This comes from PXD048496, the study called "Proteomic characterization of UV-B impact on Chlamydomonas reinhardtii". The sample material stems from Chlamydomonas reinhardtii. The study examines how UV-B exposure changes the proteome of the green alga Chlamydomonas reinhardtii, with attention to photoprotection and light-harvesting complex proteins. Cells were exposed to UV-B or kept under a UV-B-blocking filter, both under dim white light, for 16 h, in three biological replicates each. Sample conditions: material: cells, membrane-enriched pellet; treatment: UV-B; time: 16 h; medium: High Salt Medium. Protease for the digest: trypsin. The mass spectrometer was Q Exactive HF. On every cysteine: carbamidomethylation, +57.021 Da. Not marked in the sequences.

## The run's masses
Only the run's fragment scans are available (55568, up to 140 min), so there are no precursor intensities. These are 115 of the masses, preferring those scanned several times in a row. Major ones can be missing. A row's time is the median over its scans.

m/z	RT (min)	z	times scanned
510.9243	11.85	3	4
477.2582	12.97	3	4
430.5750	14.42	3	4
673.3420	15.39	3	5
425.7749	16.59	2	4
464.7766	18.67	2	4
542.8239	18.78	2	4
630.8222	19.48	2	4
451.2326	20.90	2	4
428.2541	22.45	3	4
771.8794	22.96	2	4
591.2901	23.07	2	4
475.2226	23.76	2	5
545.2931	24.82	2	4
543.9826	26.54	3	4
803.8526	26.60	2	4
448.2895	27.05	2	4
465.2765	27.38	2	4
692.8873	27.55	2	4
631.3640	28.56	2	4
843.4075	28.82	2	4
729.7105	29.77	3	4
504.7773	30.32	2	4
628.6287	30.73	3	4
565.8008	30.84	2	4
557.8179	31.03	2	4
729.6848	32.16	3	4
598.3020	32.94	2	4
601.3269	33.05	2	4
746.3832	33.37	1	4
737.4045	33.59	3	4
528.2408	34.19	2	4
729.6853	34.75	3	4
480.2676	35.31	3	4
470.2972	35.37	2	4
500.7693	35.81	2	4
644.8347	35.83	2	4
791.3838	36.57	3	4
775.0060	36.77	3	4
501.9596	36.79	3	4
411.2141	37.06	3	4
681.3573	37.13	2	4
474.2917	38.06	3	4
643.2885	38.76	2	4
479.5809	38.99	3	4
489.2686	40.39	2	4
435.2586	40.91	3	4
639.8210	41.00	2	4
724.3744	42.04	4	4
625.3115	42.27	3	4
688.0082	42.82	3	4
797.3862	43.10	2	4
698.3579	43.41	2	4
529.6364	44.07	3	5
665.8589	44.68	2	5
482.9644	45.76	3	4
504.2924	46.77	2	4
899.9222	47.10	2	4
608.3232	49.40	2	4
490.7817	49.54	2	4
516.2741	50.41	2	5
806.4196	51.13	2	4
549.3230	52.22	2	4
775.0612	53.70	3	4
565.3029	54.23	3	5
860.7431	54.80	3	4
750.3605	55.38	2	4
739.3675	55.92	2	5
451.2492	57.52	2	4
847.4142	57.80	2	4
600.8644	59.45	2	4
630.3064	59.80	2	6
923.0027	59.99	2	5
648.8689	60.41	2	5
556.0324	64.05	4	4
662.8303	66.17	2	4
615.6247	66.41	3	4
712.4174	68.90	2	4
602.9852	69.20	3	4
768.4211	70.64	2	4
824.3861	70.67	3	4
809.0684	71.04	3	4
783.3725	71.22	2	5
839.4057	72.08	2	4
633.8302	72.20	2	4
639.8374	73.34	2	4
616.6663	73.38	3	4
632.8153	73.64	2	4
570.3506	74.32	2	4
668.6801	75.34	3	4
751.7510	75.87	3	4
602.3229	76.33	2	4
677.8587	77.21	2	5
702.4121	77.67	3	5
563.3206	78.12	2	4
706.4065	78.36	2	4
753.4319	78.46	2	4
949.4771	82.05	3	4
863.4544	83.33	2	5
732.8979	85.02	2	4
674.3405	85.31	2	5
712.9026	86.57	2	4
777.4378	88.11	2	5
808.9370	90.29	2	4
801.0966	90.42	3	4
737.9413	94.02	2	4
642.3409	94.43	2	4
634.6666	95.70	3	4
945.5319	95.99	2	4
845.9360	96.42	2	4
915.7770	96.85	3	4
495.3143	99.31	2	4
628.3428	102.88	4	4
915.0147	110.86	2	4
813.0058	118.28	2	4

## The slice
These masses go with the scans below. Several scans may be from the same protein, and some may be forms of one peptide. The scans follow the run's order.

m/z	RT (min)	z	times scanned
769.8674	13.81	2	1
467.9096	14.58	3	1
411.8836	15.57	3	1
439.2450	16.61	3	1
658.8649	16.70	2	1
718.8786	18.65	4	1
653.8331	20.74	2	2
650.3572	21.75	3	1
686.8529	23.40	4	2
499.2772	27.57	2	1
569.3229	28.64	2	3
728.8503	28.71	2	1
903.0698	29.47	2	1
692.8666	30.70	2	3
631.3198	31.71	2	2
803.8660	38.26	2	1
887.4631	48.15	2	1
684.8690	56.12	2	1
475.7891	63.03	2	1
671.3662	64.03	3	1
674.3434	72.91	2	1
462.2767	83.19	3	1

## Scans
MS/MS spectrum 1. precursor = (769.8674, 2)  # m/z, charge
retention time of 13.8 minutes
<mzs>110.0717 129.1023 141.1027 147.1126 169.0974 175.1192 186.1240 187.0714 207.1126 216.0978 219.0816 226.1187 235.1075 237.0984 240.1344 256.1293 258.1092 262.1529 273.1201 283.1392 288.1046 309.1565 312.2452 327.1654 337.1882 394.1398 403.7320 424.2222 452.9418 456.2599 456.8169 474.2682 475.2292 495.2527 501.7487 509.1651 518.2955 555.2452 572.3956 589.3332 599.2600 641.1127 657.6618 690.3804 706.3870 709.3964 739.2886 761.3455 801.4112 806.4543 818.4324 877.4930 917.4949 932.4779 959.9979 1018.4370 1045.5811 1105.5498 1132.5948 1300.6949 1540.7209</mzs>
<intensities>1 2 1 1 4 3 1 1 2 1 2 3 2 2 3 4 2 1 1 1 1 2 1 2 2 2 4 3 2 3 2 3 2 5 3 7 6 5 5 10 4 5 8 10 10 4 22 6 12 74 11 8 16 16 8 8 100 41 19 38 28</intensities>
What it could be: {"MSSQGMVQTAGGSAVK": 0.99}
Protein: RNA helicase (CHLRE_03g158750v5, A0A2K3DW82)
Annotated peaks:
* 147.1126 = y_1
* 518.2955 = y_6
* 589.3332 = y_7
* 690.3804 = y_8
* 818.4324 = y_9
* 917.4949 = y_10
* 1105.5498 = y_12
* 219.0816 = b_2
* 129.1023 = y_1-H2O
* 801.4112 = y_9-NH3
* 288.1046 = b_3-H2O
* 761.3455 = p-NH3²⁺
* 216.0978 = int. GSA
* 273.1201 = int. SQG
Another precursor seems to contribute: APAPASPAAPPPSGPVR/2 at m/z 770.42, with b_2 169.0974, y_1 175.1192, b_3 240.1344, b_4 337.1882, y_7 709.3964, y_8 806.4543, y_9 877.4930, y_11 1045.5811, y_14 1300.6949

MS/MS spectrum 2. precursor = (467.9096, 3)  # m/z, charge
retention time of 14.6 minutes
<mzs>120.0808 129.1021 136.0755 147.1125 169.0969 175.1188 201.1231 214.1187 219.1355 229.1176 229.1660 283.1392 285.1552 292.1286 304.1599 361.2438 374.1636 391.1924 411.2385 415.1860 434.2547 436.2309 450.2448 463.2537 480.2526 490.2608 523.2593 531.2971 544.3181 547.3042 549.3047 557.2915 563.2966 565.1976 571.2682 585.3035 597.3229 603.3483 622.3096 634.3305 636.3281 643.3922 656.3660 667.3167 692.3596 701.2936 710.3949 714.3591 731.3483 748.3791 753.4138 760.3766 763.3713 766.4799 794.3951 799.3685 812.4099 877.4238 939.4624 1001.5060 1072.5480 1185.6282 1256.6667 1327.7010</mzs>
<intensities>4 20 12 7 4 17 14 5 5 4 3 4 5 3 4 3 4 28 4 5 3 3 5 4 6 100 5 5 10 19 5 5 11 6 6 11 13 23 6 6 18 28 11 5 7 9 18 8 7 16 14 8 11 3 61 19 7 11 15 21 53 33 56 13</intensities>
What it could be: {"DIKPANCIVSER": 0.99}
Protein: Serine/threonine-protein kinase stt7, chloroplastic (STT7, Q84V18)
Annotated peaks:
* 175.1188 = y_1
* 304.1599 = y_2
* 391.1924 = y_3
* 490.2608 = y_4
* 603.3483 = y_5
* 763.3713 = y_6
* 877.4238 = y_7
* 523.2593 = y_9²⁺
* 229.1176 = b_2
* 799.3685 = b_7
* 374.1636 = y_3-NH3
* 622.3096 = b_6-NH3
* 201.1231 = a_2
* 283.1392 = int. PAN

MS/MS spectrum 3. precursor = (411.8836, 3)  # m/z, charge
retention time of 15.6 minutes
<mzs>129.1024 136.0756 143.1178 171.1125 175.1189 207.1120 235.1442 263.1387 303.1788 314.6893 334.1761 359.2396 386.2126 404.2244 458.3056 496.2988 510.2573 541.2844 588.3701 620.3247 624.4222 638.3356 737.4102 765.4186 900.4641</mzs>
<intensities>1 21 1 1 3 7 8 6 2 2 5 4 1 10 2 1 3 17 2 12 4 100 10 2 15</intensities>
What it could be: {"YAVYVPHTAGR": 0.98}
Protein: Small ribosomal subunit protein uS7 domain-containing protein (CHLRE_06g290950v5, A0A2K3DQA6)
Annotated peaks:
* 175.1189 = y_1
* 303.1788 = y_3
* 404.2244 = y_4
* 541.2844 = y_5
* 638.3356 = y_6
* 737.4102 = y_7
* 900.4641 = y_8
* 334.1761 = b_3
* 386.2126 = y_4-H2O
* 620.3247 = y_6-H2O
* 207.1120 = a_2
* 143.1178 = int. AV-CO
* 171.1125 = int. AV
* 235.1442 = int. VY-CO
* 263.1387 = int. VY
* 136.0756 = Imm-Y

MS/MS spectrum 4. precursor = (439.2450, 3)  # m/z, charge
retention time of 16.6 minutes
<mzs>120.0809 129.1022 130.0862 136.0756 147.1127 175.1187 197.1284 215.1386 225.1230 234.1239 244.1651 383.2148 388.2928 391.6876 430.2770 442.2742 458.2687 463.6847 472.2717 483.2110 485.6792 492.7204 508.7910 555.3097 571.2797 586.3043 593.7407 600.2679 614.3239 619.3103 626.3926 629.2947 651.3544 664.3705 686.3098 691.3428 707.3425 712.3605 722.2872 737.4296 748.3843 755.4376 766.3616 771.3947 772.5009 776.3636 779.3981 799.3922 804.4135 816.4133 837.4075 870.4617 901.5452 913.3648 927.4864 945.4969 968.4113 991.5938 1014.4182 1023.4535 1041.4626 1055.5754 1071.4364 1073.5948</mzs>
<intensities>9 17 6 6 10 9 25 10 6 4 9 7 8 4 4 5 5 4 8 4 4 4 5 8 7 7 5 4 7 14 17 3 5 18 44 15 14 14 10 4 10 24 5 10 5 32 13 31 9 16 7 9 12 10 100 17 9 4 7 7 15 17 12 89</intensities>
What it could be: {"ELGDEIRDLKK": 0.99}
Protein: Uncharacterized protein (CHLRE_12g519300v5, A8J635)
Annotated peaks:
* 147.1127 = y_1
* 388.2928 = y_3
* 772.5009 = y_6
* 901.5452 = y_7
* 508.7910 = y_8²⁺
* 1073.5948 = y_9
* 129.1022 = y_1-H2O
* 130.0862 = y_1-NH3
* 442.2742 = y_7-H2O²⁺
* 1055.5754 = y_9-H2O
* 225.1230 = b_2-H2O
* 215.1386 = a_2

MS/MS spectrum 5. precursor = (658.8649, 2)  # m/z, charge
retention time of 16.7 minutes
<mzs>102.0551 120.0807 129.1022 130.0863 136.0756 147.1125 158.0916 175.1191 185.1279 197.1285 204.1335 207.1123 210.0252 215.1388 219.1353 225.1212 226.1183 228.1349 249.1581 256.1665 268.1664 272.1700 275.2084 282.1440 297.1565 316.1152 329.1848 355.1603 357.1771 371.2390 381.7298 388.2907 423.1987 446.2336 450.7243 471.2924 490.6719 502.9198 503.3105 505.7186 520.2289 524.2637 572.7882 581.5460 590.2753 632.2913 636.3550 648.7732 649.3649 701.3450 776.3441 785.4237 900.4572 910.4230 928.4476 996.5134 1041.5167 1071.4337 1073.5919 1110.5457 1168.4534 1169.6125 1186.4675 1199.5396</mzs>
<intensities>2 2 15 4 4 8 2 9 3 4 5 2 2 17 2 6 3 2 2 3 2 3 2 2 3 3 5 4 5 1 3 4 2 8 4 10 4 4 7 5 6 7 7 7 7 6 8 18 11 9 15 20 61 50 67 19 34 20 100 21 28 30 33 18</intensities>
What it could be: {"ELGDEIRDLKK with an M+1 precursor": 0.99}
Protein: Uncharacterized protein (CHLRE_12g519300v5, A8J635)
Annotated peaks:
* 147.1125 = y_1
* 275.2084 = y_2
* 388.2907 = y_3
* 1073.5919 = y_9
* 1041.5167 = b_9
* 1169.6125 = b_10
* 129.1022 = y_1-H2O
* 130.0863 = y_1-NH3
* 225.1212 = b_2-H2O
* 282.1440 = b_3-H2O
* 910.4230 = b_8-H2O
* 102.0551 = a_1
* 215.1388 = a_2

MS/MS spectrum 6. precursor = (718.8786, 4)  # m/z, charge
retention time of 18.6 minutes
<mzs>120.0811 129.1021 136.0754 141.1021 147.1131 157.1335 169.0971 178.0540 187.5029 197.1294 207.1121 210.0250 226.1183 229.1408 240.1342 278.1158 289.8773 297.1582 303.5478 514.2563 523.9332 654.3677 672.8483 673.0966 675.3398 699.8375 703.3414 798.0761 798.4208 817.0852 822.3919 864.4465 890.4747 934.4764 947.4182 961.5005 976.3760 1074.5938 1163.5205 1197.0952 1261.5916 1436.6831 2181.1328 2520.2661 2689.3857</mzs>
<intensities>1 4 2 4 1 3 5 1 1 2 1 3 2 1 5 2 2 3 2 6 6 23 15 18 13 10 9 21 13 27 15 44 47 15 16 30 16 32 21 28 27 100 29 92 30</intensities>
What it could be: {"ALPAAGPDGVRPPSPNDSVIASKENERK": 0.90}
Protein: Uncharacterized protein (CHLRE_12g519300v5, A8J635)
Annotated peaks:
* 147.1131 = y_1
* 675.3398 = y_5
* 890.4747 = y_7
* 961.5005 = y_8
* 1074.5938 = y_9
* 934.4764 = y_17²⁺
* 798.0761 = y_22³⁺
* 817.0852 = y_23³⁺
* 2520.2661 = y_24
* 864.4465 = y_25³⁺
* 672.8483 = y_26⁴⁺
* 129.1021 = y_1-H2O
* 2181.1328 = b_23-NH3
* 157.1335 = a_2
* 141.1021 = int. PA-CO
* 169.0971 = int. PA
* 226.1183 = int. AGP
* 240.1342 = int. PAA
* 673.0966 = y_26⁴⁺ M+1

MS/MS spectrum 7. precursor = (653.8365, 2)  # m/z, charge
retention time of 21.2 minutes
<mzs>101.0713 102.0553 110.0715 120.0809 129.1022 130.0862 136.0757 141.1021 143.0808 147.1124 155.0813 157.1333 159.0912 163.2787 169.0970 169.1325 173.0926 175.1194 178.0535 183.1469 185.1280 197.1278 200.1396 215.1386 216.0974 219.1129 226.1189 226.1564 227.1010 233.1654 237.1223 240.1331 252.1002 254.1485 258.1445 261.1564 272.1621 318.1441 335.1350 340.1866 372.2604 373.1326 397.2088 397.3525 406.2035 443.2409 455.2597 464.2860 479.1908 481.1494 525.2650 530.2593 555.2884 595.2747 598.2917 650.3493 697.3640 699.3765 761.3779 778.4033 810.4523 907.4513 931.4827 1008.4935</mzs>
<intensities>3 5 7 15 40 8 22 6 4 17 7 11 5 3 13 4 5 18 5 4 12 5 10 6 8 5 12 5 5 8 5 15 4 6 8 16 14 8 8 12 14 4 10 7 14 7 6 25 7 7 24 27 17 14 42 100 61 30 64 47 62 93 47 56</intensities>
What it could be: {"LANTEQGEFGLK": 0.99}
Protein: Pherophorin domain-containing protein (CHLRE_02g077550v5, A8IA98)
Annotated peaks:
* 147.1124 = y_1
* 464.2860 = y_4
* 650.3493 = y_6
* 778.4033 = y_7
* 907.4513 = y_8
* 1008.4935 = y_9
* 185.1280 = b_2
* 129.1022 = y_1-H2O
* 130.0862 = y_1-NH3
* 761.3779 = y_7-NH3
* 157.1333 = a_2
* 101.0713 = Imm-Q
* 102.0553 = Imm-E
* 120.0809 = Imm-F

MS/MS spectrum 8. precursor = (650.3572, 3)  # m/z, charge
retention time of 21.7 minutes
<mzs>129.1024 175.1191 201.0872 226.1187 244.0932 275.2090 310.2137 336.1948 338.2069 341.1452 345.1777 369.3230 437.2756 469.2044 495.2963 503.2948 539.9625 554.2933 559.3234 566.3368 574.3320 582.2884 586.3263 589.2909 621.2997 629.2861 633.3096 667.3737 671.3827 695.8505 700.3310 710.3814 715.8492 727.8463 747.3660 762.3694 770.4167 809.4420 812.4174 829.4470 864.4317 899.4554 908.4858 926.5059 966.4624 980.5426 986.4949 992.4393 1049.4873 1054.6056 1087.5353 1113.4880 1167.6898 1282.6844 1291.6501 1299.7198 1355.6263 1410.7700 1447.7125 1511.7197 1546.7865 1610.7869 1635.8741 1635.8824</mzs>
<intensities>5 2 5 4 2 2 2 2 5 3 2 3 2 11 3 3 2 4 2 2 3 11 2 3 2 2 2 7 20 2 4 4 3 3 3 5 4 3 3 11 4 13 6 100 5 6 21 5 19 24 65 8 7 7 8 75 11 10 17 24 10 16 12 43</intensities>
What it could be: {"EAIPQDQIKPGTPASALGR": 0.90}
Protein: RRM domain-containing protein (CHLRE_17g729150v5, A0A2K3CQV3)
Annotated peaks:
* 175.1191 = y_1
* 503.2948 = y_5
* 574.3320 = y_6
* 671.3827 = y_7
* 336.1948 = y_7²⁺
* 829.4470 = y_9
* 926.5059 = y_10
* 1054.6056 = y_11
* 1167.6898 = y_12
* 1410.7700 = y_14
* 1635.8824 = y_16
* 201.0872 = b_2
* 809.4420 = y_16-H2O²⁺
* 341.1452 = int. PQD
* 469.2044 = int. PQDQ
* 582.2884 = int. PQDQI
* 710.3814 = int. PQDQIK

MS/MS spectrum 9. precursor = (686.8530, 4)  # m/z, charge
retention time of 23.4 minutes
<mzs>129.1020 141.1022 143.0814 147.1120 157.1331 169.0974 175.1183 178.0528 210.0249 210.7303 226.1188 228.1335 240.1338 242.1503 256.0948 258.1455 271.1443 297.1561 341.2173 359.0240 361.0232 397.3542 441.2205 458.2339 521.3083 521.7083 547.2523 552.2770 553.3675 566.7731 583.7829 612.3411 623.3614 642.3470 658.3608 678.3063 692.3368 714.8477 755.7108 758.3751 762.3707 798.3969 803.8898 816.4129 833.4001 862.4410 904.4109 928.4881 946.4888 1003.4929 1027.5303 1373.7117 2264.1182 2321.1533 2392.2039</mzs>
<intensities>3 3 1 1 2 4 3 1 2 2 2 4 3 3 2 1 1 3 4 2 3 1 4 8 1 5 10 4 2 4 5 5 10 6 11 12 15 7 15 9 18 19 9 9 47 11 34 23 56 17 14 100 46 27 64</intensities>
Compared with scan 6, the neutral mass is about 128.10 Da lighter. Shifted by that mass: scan 6's y_7 to 762.3707 (y_6 here), y_8 to 833.4001 (y_7 here), y_9 to 946.4888 (y_8 here), y_24 to 2392.2039 (y_23 here).
What it could be: {"ALPAAGPDGVRPPSPNDSVIASKENER": 0.90}
Protein: Uncharacterized protein (CHLRE_12g519300v5, A8J635)
Annotated peaks:
* 175.1183 = y_1
* 547.2523 = y_4
* 762.3707 = y_6
* 833.4001 = y_7
* 946.4888 = y_8
* 2264.1182 = y_21
* 2321.1533 = y_22
* 2392.2039 = y_23
* 928.4881 = y_8-H2O
* 798.3969 = b_17-NH3²⁺
* 157.1331 = a_2
* 141.1022 = int. PA-CO
* 143.0814 = int. AA
* 169.0974 = int. PA
* 226.1188 = int. AGP
* 240.1338 = int. PAA
* 258.1455 = int. KE
* 297.1561 = int. PAAG

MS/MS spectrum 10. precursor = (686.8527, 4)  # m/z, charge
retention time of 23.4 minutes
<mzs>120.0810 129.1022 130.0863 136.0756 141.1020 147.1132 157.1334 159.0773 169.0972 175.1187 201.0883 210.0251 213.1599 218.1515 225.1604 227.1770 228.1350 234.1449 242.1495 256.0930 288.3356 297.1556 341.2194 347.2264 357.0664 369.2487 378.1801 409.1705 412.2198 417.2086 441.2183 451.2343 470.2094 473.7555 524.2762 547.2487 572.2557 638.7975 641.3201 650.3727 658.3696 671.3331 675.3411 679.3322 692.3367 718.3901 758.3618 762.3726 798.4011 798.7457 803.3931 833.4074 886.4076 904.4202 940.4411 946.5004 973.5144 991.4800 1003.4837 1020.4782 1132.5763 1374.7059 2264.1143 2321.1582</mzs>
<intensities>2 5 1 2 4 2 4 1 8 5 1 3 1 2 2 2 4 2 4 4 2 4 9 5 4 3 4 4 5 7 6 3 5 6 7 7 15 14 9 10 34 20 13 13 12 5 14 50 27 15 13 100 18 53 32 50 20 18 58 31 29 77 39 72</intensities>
The same precursor as scan 9 and at about the same time. The peaks in common include scan 9's y_1, y_4, y_6, y_7, y_8, y_21 and y_22.
What it could be: {"ALPAAGPDGVRPPSPNDSVIASKENER": 0.90}
Protein: Uncharacterized protein (CHLRE_12g519300v5, A8J635)
Annotated peaks:
* 175.1187 = y_1
* 547.2487 = y_4
* 675.3411 = y_5
* 762.3726 = y_6
* 833.4074 = y_7
* 417.2086 = y_7²⁺
* 946.5004 = y_8
* 473.7555 = y_8²⁺
* 1132.5763 = y_10
* 2264.1143 = y_21
* 2321.1582 = y_22
* 798.4011 = b_17-NH3²⁺
* 157.1334 = a_2
* 141.1020 = int. PA-CO
* 159.0773 = int. AS
* 169.0972 = int. PA
* 213.1599 = int. VI
* 297.1556 = int. PAAG

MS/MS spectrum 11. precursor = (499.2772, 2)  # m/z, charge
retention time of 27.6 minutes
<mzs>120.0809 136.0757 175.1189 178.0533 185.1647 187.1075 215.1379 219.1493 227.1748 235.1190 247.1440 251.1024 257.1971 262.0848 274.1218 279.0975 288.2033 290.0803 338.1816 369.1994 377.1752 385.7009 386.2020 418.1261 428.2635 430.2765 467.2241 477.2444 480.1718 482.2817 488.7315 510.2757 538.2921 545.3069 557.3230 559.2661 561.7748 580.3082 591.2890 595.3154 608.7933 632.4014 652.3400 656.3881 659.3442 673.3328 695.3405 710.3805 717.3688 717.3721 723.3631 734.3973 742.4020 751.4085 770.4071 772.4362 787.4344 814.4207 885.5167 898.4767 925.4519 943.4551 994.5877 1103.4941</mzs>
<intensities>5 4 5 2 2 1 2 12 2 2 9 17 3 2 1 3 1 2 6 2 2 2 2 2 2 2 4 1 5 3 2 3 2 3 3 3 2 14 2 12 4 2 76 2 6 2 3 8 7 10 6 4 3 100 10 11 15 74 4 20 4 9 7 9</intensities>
What it could be: {"VFVGGISYR": 0.99}
Protein: RRM domain-containing protein (CHLRE_17g729150v5, A0A2K3CQV3)
Annotated peaks:
* 175.1189 = y_1
* 338.1816 = y_2
* 538.2921 = y_4
* 595.3154 = y_5
* 652.3400 = y_6
* 751.4085 = y_7
* 898.4767 = y_8
* 247.1440 = b_2
* 219.1493 = a_2
* 251.1024 = int. SY
* 120.0809 = Imm-F
* 136.0757 = Imm-Y
Another precursor seems to contribute: DYICEPHLEYR/3 at m/z 498.89, with b_2 279.0975, y_3 467.2241, y_4 580.3082, y_5 717.3688, y_6 814.4207, y_7 943.4551, y_8 1103.4941

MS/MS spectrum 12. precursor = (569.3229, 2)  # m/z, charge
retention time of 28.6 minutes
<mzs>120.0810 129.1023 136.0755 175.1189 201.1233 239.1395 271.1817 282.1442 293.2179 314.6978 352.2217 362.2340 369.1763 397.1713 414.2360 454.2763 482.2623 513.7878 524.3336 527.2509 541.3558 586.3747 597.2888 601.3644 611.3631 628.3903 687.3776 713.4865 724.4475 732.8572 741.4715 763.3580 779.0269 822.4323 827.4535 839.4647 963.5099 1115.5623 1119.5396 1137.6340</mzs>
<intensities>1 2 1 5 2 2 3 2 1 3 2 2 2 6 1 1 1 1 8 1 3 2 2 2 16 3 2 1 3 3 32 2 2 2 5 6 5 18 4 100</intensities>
What it could be: {"[-17.0265]-QAVDISPLRR": 0.99}
Protein: Small ribosomal subunit protein uS7 domain-containing protein (CHLRE_06g290950v5, A0A2K3DQA6)
Annotated peaks:
* 175.1189 = y_1
* 541.3558 = y_4
* 628.3903 = y_5
* 314.6978 = y_5²⁺
* 741.4715 = y_6
* 282.1442 = b_3
* 397.1713 = b_4
* 597.2888 = b_6
* 482.2623 = b_9²⁺
* 524.3336 = y_4-NH3
* 611.3631 = y_5-NH3
* 724.4475 = y_6-NH3
* 362.2340 = y_6-H2O²⁺
* 839.4647 = y_7-NH3
* 369.1763 = a_4
* 1137.6340 = p
* 454.2763 = int. SPLR

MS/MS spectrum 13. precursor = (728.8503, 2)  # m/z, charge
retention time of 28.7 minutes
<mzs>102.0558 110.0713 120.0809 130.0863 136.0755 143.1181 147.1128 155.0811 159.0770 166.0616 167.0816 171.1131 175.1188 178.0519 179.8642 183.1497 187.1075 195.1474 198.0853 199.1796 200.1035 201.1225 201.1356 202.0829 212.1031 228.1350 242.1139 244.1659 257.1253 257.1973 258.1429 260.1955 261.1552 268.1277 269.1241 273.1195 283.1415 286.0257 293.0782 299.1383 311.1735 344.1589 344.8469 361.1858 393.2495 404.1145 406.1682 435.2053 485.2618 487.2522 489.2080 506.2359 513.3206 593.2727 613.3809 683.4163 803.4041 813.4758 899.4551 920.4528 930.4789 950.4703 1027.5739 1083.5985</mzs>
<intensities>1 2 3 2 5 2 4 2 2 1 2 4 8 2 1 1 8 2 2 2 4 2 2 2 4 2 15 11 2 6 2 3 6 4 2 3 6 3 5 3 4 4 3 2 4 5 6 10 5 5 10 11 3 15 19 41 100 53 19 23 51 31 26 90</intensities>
What it could be: {"AGSGAYFPISACQK": 0.99}
Protein: Plastid lipid-associated protein/fibrillin conserved domain-containing protein (CHLRE_09g401350v5, A8J1I3)
Annotated peaks:
* 147.1128 = y_1
* 435.2053 = y_3
* 506.2359 = y_4
* 593.2727 = y_5
* 803.4041 = y_7
* 950.4703 = y_8
* 273.1195 = b_4
* 344.1589 = b_5
* 130.0863 = y_1-NH3
* 258.1429 = y_2-NH3
* 198.0853 = b_3-H2O
* 489.2080 = b_6-H2O
* 202.0829 = int. GSG
* 120.0809 = Imm-F
* 136.0755 = Imm-Y

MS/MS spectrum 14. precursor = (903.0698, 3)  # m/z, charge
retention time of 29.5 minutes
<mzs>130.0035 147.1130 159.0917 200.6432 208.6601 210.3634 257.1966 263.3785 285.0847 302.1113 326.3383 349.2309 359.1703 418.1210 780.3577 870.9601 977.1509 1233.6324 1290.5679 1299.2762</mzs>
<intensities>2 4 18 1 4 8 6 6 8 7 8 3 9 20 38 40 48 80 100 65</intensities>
What it could be: {"VDDKYAHM[+15.9949]ATAAPATAGTGVADAAWDD": 0.60}
Protein: RNA helicase (CHLRE_03g158750v5, A0A2K3DW82), if the peptide is right
Annotated peaks:
* 1290.5679 = b_12
* 780.3577 = b_15²⁺
* 159.0917 = Imm-W

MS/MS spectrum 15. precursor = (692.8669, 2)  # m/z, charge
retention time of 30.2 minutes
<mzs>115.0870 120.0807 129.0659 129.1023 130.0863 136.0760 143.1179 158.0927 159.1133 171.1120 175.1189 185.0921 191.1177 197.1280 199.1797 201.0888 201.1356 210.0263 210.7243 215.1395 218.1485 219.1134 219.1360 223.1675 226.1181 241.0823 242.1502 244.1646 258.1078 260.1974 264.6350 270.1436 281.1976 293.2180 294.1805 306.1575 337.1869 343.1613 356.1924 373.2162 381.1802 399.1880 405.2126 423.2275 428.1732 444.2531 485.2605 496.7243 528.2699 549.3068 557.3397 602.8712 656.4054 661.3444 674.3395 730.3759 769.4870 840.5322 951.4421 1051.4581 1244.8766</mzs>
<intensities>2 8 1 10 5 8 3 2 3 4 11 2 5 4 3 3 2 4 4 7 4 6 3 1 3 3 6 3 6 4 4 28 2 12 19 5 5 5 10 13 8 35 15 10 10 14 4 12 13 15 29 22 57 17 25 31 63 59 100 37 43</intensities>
What it could be: {"AGDGPM[+15.9949]ALVLAPTR": 0.99}
Protein: RNA helicase (CHLRE_03g158750v5, A0A2K3DW82)
Annotated peaks:
* 175.1189 = y_1
* 373.2162 = y_3
* 444.2531 = y_4
* 557.3397 = y_5
* 656.4054 = y_6
* 769.4870 = y_7
* 840.5322 = y_8
* 129.0659 = b_2
* 158.0927 = y_1-NH3
* 356.1924 = y_3-NH3
* 270.1436 = int. APT

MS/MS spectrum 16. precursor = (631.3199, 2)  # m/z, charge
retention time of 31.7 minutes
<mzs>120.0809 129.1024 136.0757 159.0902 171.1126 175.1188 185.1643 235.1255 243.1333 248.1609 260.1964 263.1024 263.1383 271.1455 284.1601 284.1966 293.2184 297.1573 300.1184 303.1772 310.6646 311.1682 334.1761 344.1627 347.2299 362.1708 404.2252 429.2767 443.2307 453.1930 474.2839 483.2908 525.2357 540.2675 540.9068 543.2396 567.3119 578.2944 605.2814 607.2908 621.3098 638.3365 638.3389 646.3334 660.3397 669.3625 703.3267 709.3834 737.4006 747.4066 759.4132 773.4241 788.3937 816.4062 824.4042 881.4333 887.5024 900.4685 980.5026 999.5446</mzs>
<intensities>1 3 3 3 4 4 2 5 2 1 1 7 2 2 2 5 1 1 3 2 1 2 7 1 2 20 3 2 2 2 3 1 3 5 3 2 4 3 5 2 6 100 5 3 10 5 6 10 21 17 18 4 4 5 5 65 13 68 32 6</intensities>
Against scan 3, the neutral mass is about 28.00 Da heavier. Recurring here: scan 3's y_1, y_3, y_4, y_6, y_7 and y_8. Shifted by that mass: scan 3's b_3 to 362.1708.
What it could be: {"[+27.9949]-YAVYVPHTAGR": 0.85}
Protein: Small ribosomal subunit protein uS7 domain-containing protein (CHLRE_06g290950v5, A0A2K3DQA6)
Annotated peaks:
* 175.1188 = y_1
* 303.1772 = y_3
* 404.2252 = y_4
* 271.1455 = y_5²⁺
* 638.3365 = y_6
* 737.4006 = y_7
* 900.4685 = y_8
* 999.5446 = y_9
* 263.1024 = b_2
* 362.1708 = b_3
* 525.2357 = b_4
* 621.3098 = y_6-NH3
* 310.6646 = y_6-H2O²⁺
* 344.1627 = b_3-H2O
* 334.1761 = a_3
* 171.1126 = int. AV
* 263.1383 = int. VY
* 136.0757 = Imm-Y

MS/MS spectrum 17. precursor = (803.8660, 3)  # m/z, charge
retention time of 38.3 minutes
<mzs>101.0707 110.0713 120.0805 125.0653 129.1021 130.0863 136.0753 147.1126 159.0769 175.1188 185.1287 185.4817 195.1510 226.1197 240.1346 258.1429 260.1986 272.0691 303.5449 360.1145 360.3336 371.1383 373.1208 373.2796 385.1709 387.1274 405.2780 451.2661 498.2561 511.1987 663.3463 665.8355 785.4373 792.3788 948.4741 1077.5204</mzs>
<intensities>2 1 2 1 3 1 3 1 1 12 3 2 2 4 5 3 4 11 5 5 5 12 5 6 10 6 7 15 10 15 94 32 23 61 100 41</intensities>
What it could be: no peptide assigned

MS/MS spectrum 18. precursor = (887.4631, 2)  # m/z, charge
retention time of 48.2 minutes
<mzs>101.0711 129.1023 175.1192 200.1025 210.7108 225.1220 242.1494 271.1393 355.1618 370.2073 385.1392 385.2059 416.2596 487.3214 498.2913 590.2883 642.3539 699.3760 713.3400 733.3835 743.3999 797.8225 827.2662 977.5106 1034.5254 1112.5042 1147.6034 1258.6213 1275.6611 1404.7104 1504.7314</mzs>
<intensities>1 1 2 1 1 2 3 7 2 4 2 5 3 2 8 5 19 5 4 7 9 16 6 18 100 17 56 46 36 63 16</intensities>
What it could be: {"AAQVEQLGSFTPEQLR": 0.99}
Protein: Phosphodiesterase (CHLRE_07g342350v5, A0A2K3DKM3)
Annotated peaks:
* 175.1192 = y_1
* 416.2596 = y_3
* 642.3539 = y_5
* 743.3999 = y_6
* 977.5106 = y_8
* 1034.5254 = y_9
* 1147.6034 = y_10
* 1275.6611 = y_11
* 1404.7104 = y_12
* 271.1393 = b_3
* 370.2073 = b_4
* 1258.6213 = y_11-NH3
* 200.1025 = int. AQ
* 242.1494 = int. QL
* 355.1618 = int. PEQ
* 101.0711 = Imm-Q

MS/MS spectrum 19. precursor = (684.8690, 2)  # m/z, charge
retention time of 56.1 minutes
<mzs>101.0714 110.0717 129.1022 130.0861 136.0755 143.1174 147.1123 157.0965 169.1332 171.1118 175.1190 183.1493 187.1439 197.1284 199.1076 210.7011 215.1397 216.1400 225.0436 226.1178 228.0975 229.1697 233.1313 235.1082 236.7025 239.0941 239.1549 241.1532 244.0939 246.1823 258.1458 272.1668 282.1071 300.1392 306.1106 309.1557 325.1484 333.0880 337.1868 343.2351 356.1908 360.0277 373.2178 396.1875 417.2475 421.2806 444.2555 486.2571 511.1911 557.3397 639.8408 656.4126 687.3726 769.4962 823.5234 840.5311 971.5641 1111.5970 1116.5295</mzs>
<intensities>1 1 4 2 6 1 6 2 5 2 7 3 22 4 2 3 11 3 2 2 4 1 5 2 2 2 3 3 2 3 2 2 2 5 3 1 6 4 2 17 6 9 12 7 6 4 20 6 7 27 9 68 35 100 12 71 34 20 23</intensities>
Against scan 15, this peptide measures about 16.00 Da lighter. The peaks in common include scan 15's y_1, y_3, y_4, y_5, y_6, y_7 and y_8.
What it could be: {"AGDGPMALVLAPTR": 0.99}
Protein: RNA helicase (CHLRE_03g158750v5, A0A2K3DW82)
Annotated peaks:
* 175.1190 = y_1
* 373.2178 = y_3
* 444.2555 = y_4
* 557.3397 = y_5
* 656.4126 = y_6
* 769.4962 = y_7
* 840.5311 = y_8
* 971.5641 = y_9
* 244.0939 = b_3
* 356.1908 = y_3-NH3
* 511.1911 = b_6-H2O
* 101.0714 = a_2
* 171.1118 = int. PT-CO
* 199.1076 = int. PT
* 300.1392 = int. PMA

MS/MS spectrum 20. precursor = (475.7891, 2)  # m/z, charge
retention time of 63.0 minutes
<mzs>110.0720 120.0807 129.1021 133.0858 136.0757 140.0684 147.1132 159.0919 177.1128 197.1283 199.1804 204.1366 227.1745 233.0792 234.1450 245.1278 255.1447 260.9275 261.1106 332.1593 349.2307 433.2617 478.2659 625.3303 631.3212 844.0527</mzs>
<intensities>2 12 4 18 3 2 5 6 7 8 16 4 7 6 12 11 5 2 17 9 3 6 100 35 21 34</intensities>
What it could be: {"IIVFPFSK": 0.99}
Protein: Peptidase M11 gametolysin domain-containing protein (CHLRE_06g278165v5, A0A2K3DP12)
Annotated peaks:
* 147.1132 = y_1
* 234.1450 = y_2
* 478.2659 = y_4
* 625.3303 = y_5
* 227.1745 = b_2
* 129.1021 = y_1-H2O
* 199.1804 = a_2
* 245.1278 = int. FP
* 332.1593 = int. PFS
* 120.0807 = Imm-F

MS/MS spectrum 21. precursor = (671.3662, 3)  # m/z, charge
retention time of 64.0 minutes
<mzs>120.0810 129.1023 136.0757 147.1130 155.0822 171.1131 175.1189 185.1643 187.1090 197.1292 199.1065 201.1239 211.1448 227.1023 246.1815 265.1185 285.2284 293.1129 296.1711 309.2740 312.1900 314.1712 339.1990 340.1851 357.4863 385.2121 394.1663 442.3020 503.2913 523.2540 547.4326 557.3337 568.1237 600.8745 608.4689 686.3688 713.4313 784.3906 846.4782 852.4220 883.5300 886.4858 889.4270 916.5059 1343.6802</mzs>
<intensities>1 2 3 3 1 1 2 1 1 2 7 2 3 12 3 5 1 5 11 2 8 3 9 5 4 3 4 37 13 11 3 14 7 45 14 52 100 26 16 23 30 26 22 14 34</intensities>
What it could be: {"YETPTPIQAQGLPIALSGR": 0.90}
Protein: RNA helicase (CHLRE_03g158750v5, A0A2K3DW82)
Annotated peaks:
* 175.1189 = y_1
* 503.2913 = y_5
* 713.4313 = y_7
* 883.5300 = y_9
* 293.1129 = b_2
* 394.1663 = b_3
* 916.5059 = y_18-NH3²⁺
* 784.3906 = b_7-H2O
* 265.1185 = a_2
* 312.1900 = int. TPI
* 136.0757 = Imm-Y

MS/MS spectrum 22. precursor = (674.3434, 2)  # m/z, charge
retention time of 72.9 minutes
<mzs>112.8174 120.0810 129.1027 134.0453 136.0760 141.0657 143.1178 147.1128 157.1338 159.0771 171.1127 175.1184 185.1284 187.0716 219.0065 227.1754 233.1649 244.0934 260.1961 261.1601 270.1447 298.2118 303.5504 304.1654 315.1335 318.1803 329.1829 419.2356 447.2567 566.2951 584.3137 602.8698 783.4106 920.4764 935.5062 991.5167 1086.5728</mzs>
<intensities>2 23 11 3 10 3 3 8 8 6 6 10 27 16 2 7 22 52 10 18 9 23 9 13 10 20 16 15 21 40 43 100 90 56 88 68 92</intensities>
What it could be: {"DAGLASMEEAILK": 0.99}
Protein: Serine/threonine-protein kinase stt7, chloroplastic (STT7, Q84V18)
Annotated peaks:
* 147.1128 = y_1
* 260.1961 = y_2
* 920.4764 = y_8
* 991.5167 = y_9
* 187.0716 = b_2
* 244.0934 = b_3
* 129.1027 = y_1-H2O
* 159.0771 = a_2
* 298.2118 = int. AIL
* 329.1829 = int. GLAS

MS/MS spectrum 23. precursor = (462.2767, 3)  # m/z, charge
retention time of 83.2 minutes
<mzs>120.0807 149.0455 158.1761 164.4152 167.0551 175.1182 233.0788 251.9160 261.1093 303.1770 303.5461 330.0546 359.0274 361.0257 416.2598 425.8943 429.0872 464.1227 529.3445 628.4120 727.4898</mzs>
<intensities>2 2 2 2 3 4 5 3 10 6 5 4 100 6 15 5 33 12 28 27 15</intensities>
What it could be: {"TASDVLAVVLLQR": 0.99}
Protein: Phosphoenolpyruvate carboxylase 1 (Ppc1, P81831)
Annotated peaks:
* 175.1182 = y_1
* 303.1770 = y_2
* 416.2598 = y_3
* 529.3445 = y_4
* 628.4120 = y_5

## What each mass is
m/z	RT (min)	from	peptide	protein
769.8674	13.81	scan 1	MSSQGMVQTAGGSAVK	RNA helicase (A0A2K3DW82)
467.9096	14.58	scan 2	DIKPANCIVSER	STT7
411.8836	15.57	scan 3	YAVYVPHTAGR	Small ribosomal subunit protein uS7 domain-containing protein (A0A2K3DQA6)
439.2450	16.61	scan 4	ELGDEIRDLKK	Uncharacterized protein (A8J635)
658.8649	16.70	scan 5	ELGDEIRDLKK with an M+1 precursor	Uncharacterized protein (A8J635)
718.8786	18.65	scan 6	ALPAAGPDGVRPPSPNDSVIASKENERK	Uncharacterized protein (A8J635)
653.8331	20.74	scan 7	LANTEQGEFGLK	Pherophorin domain-containing protein (A8IA98)
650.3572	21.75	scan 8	EAIPQDQIKPGTPASALGR	RRM domain-containing protein (A0A2K3CQV3)
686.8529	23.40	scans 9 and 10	ALPAAGPDGVRPPSPNDSVIASKENER	Uncharacterized protein (A8J635)
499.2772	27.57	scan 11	VFVGGISYR	RRM domain-containing protein (A0A2K3CQV3)
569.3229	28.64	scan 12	[-17.0265]-QAVDISPLRR	Small ribosomal subunit protein uS7 domain-containing protein (A0A2K3DQA6)
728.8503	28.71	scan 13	AGSGAYFPISACQK	Plastid lipid-associated protein/fibrillin conserved domain-containing protein (A8J1I3)
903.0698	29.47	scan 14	VDDKYAHM[+15.9949]ATAAPATAGTGVADAAWDD (uncertain)	RNA helicase (A0A2K3DW82), if the peptide is right
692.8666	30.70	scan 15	AGDGPM[+15.9949]ALVLAPTR	RNA helicase (A0A2K3DW82)
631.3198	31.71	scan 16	[+27.9949]-YAVYVPHTAGR	Small ribosomal subunit protein uS7 domain-containing protein (A0A2K3DQA6)
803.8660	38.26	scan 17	unlabelled	-
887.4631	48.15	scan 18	AAQVEQLGSFTPEQLR	Phosphodiesterase (A0A2K3DKM3)
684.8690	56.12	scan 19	AGDGPMALVLAPTR	RNA helicase (A0A2K3DW82)
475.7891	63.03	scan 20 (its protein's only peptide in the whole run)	IIVFPFSK	Peptidase M11 gametolysin domain-containing protein (A0A2K3DP12) (rests on one peptide)
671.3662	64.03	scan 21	YETPTPIQAQGLPIALSGR	RNA helicase (A0A2K3DW82)
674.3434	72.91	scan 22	DAGLASMEEAILK	STT7
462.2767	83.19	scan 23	TASDVLAVVLLQR	Ppc1

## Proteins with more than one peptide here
- Scans 1, 15, 19 and 21: 3 peptides of RNA helicase (CHLRE_03g158750v5, A0A2K3DW82). These scans cover residues 141-159, 191-204 and 528-543 of its 570 residues. Scan 14 may belong here too.
- Scans 2 and 22: 2 peptides of Serine/threonine-protein kinase stt7, chloroplastic (STT7, Q84V18). These scans cover residues 302-313 and 528-540 of its 754 residues.
- Scans 3, 12 and 16: 2 peptides of Small ribosomal subunit protein uS7 domain-containing protein (CHLRE_06g290950v5, A0A2K3DQA6). These scans cover residues 34-44 and 126-135 of its 193 residues.
- Scans 4, 5, 6, 9 and 10: 3 peptides of Uncharacterized protein (CHLRE_12g519300v5, A8J635). These scans cover residues 111-149 of its 258 residues.
- Scans 8 and 11: 2 peptides of RRM domain-containing protein (CHLRE_17g729150v5, A0A2K3CQV3). These scans cover residues 19-27 and 91-109 of its 293 residues.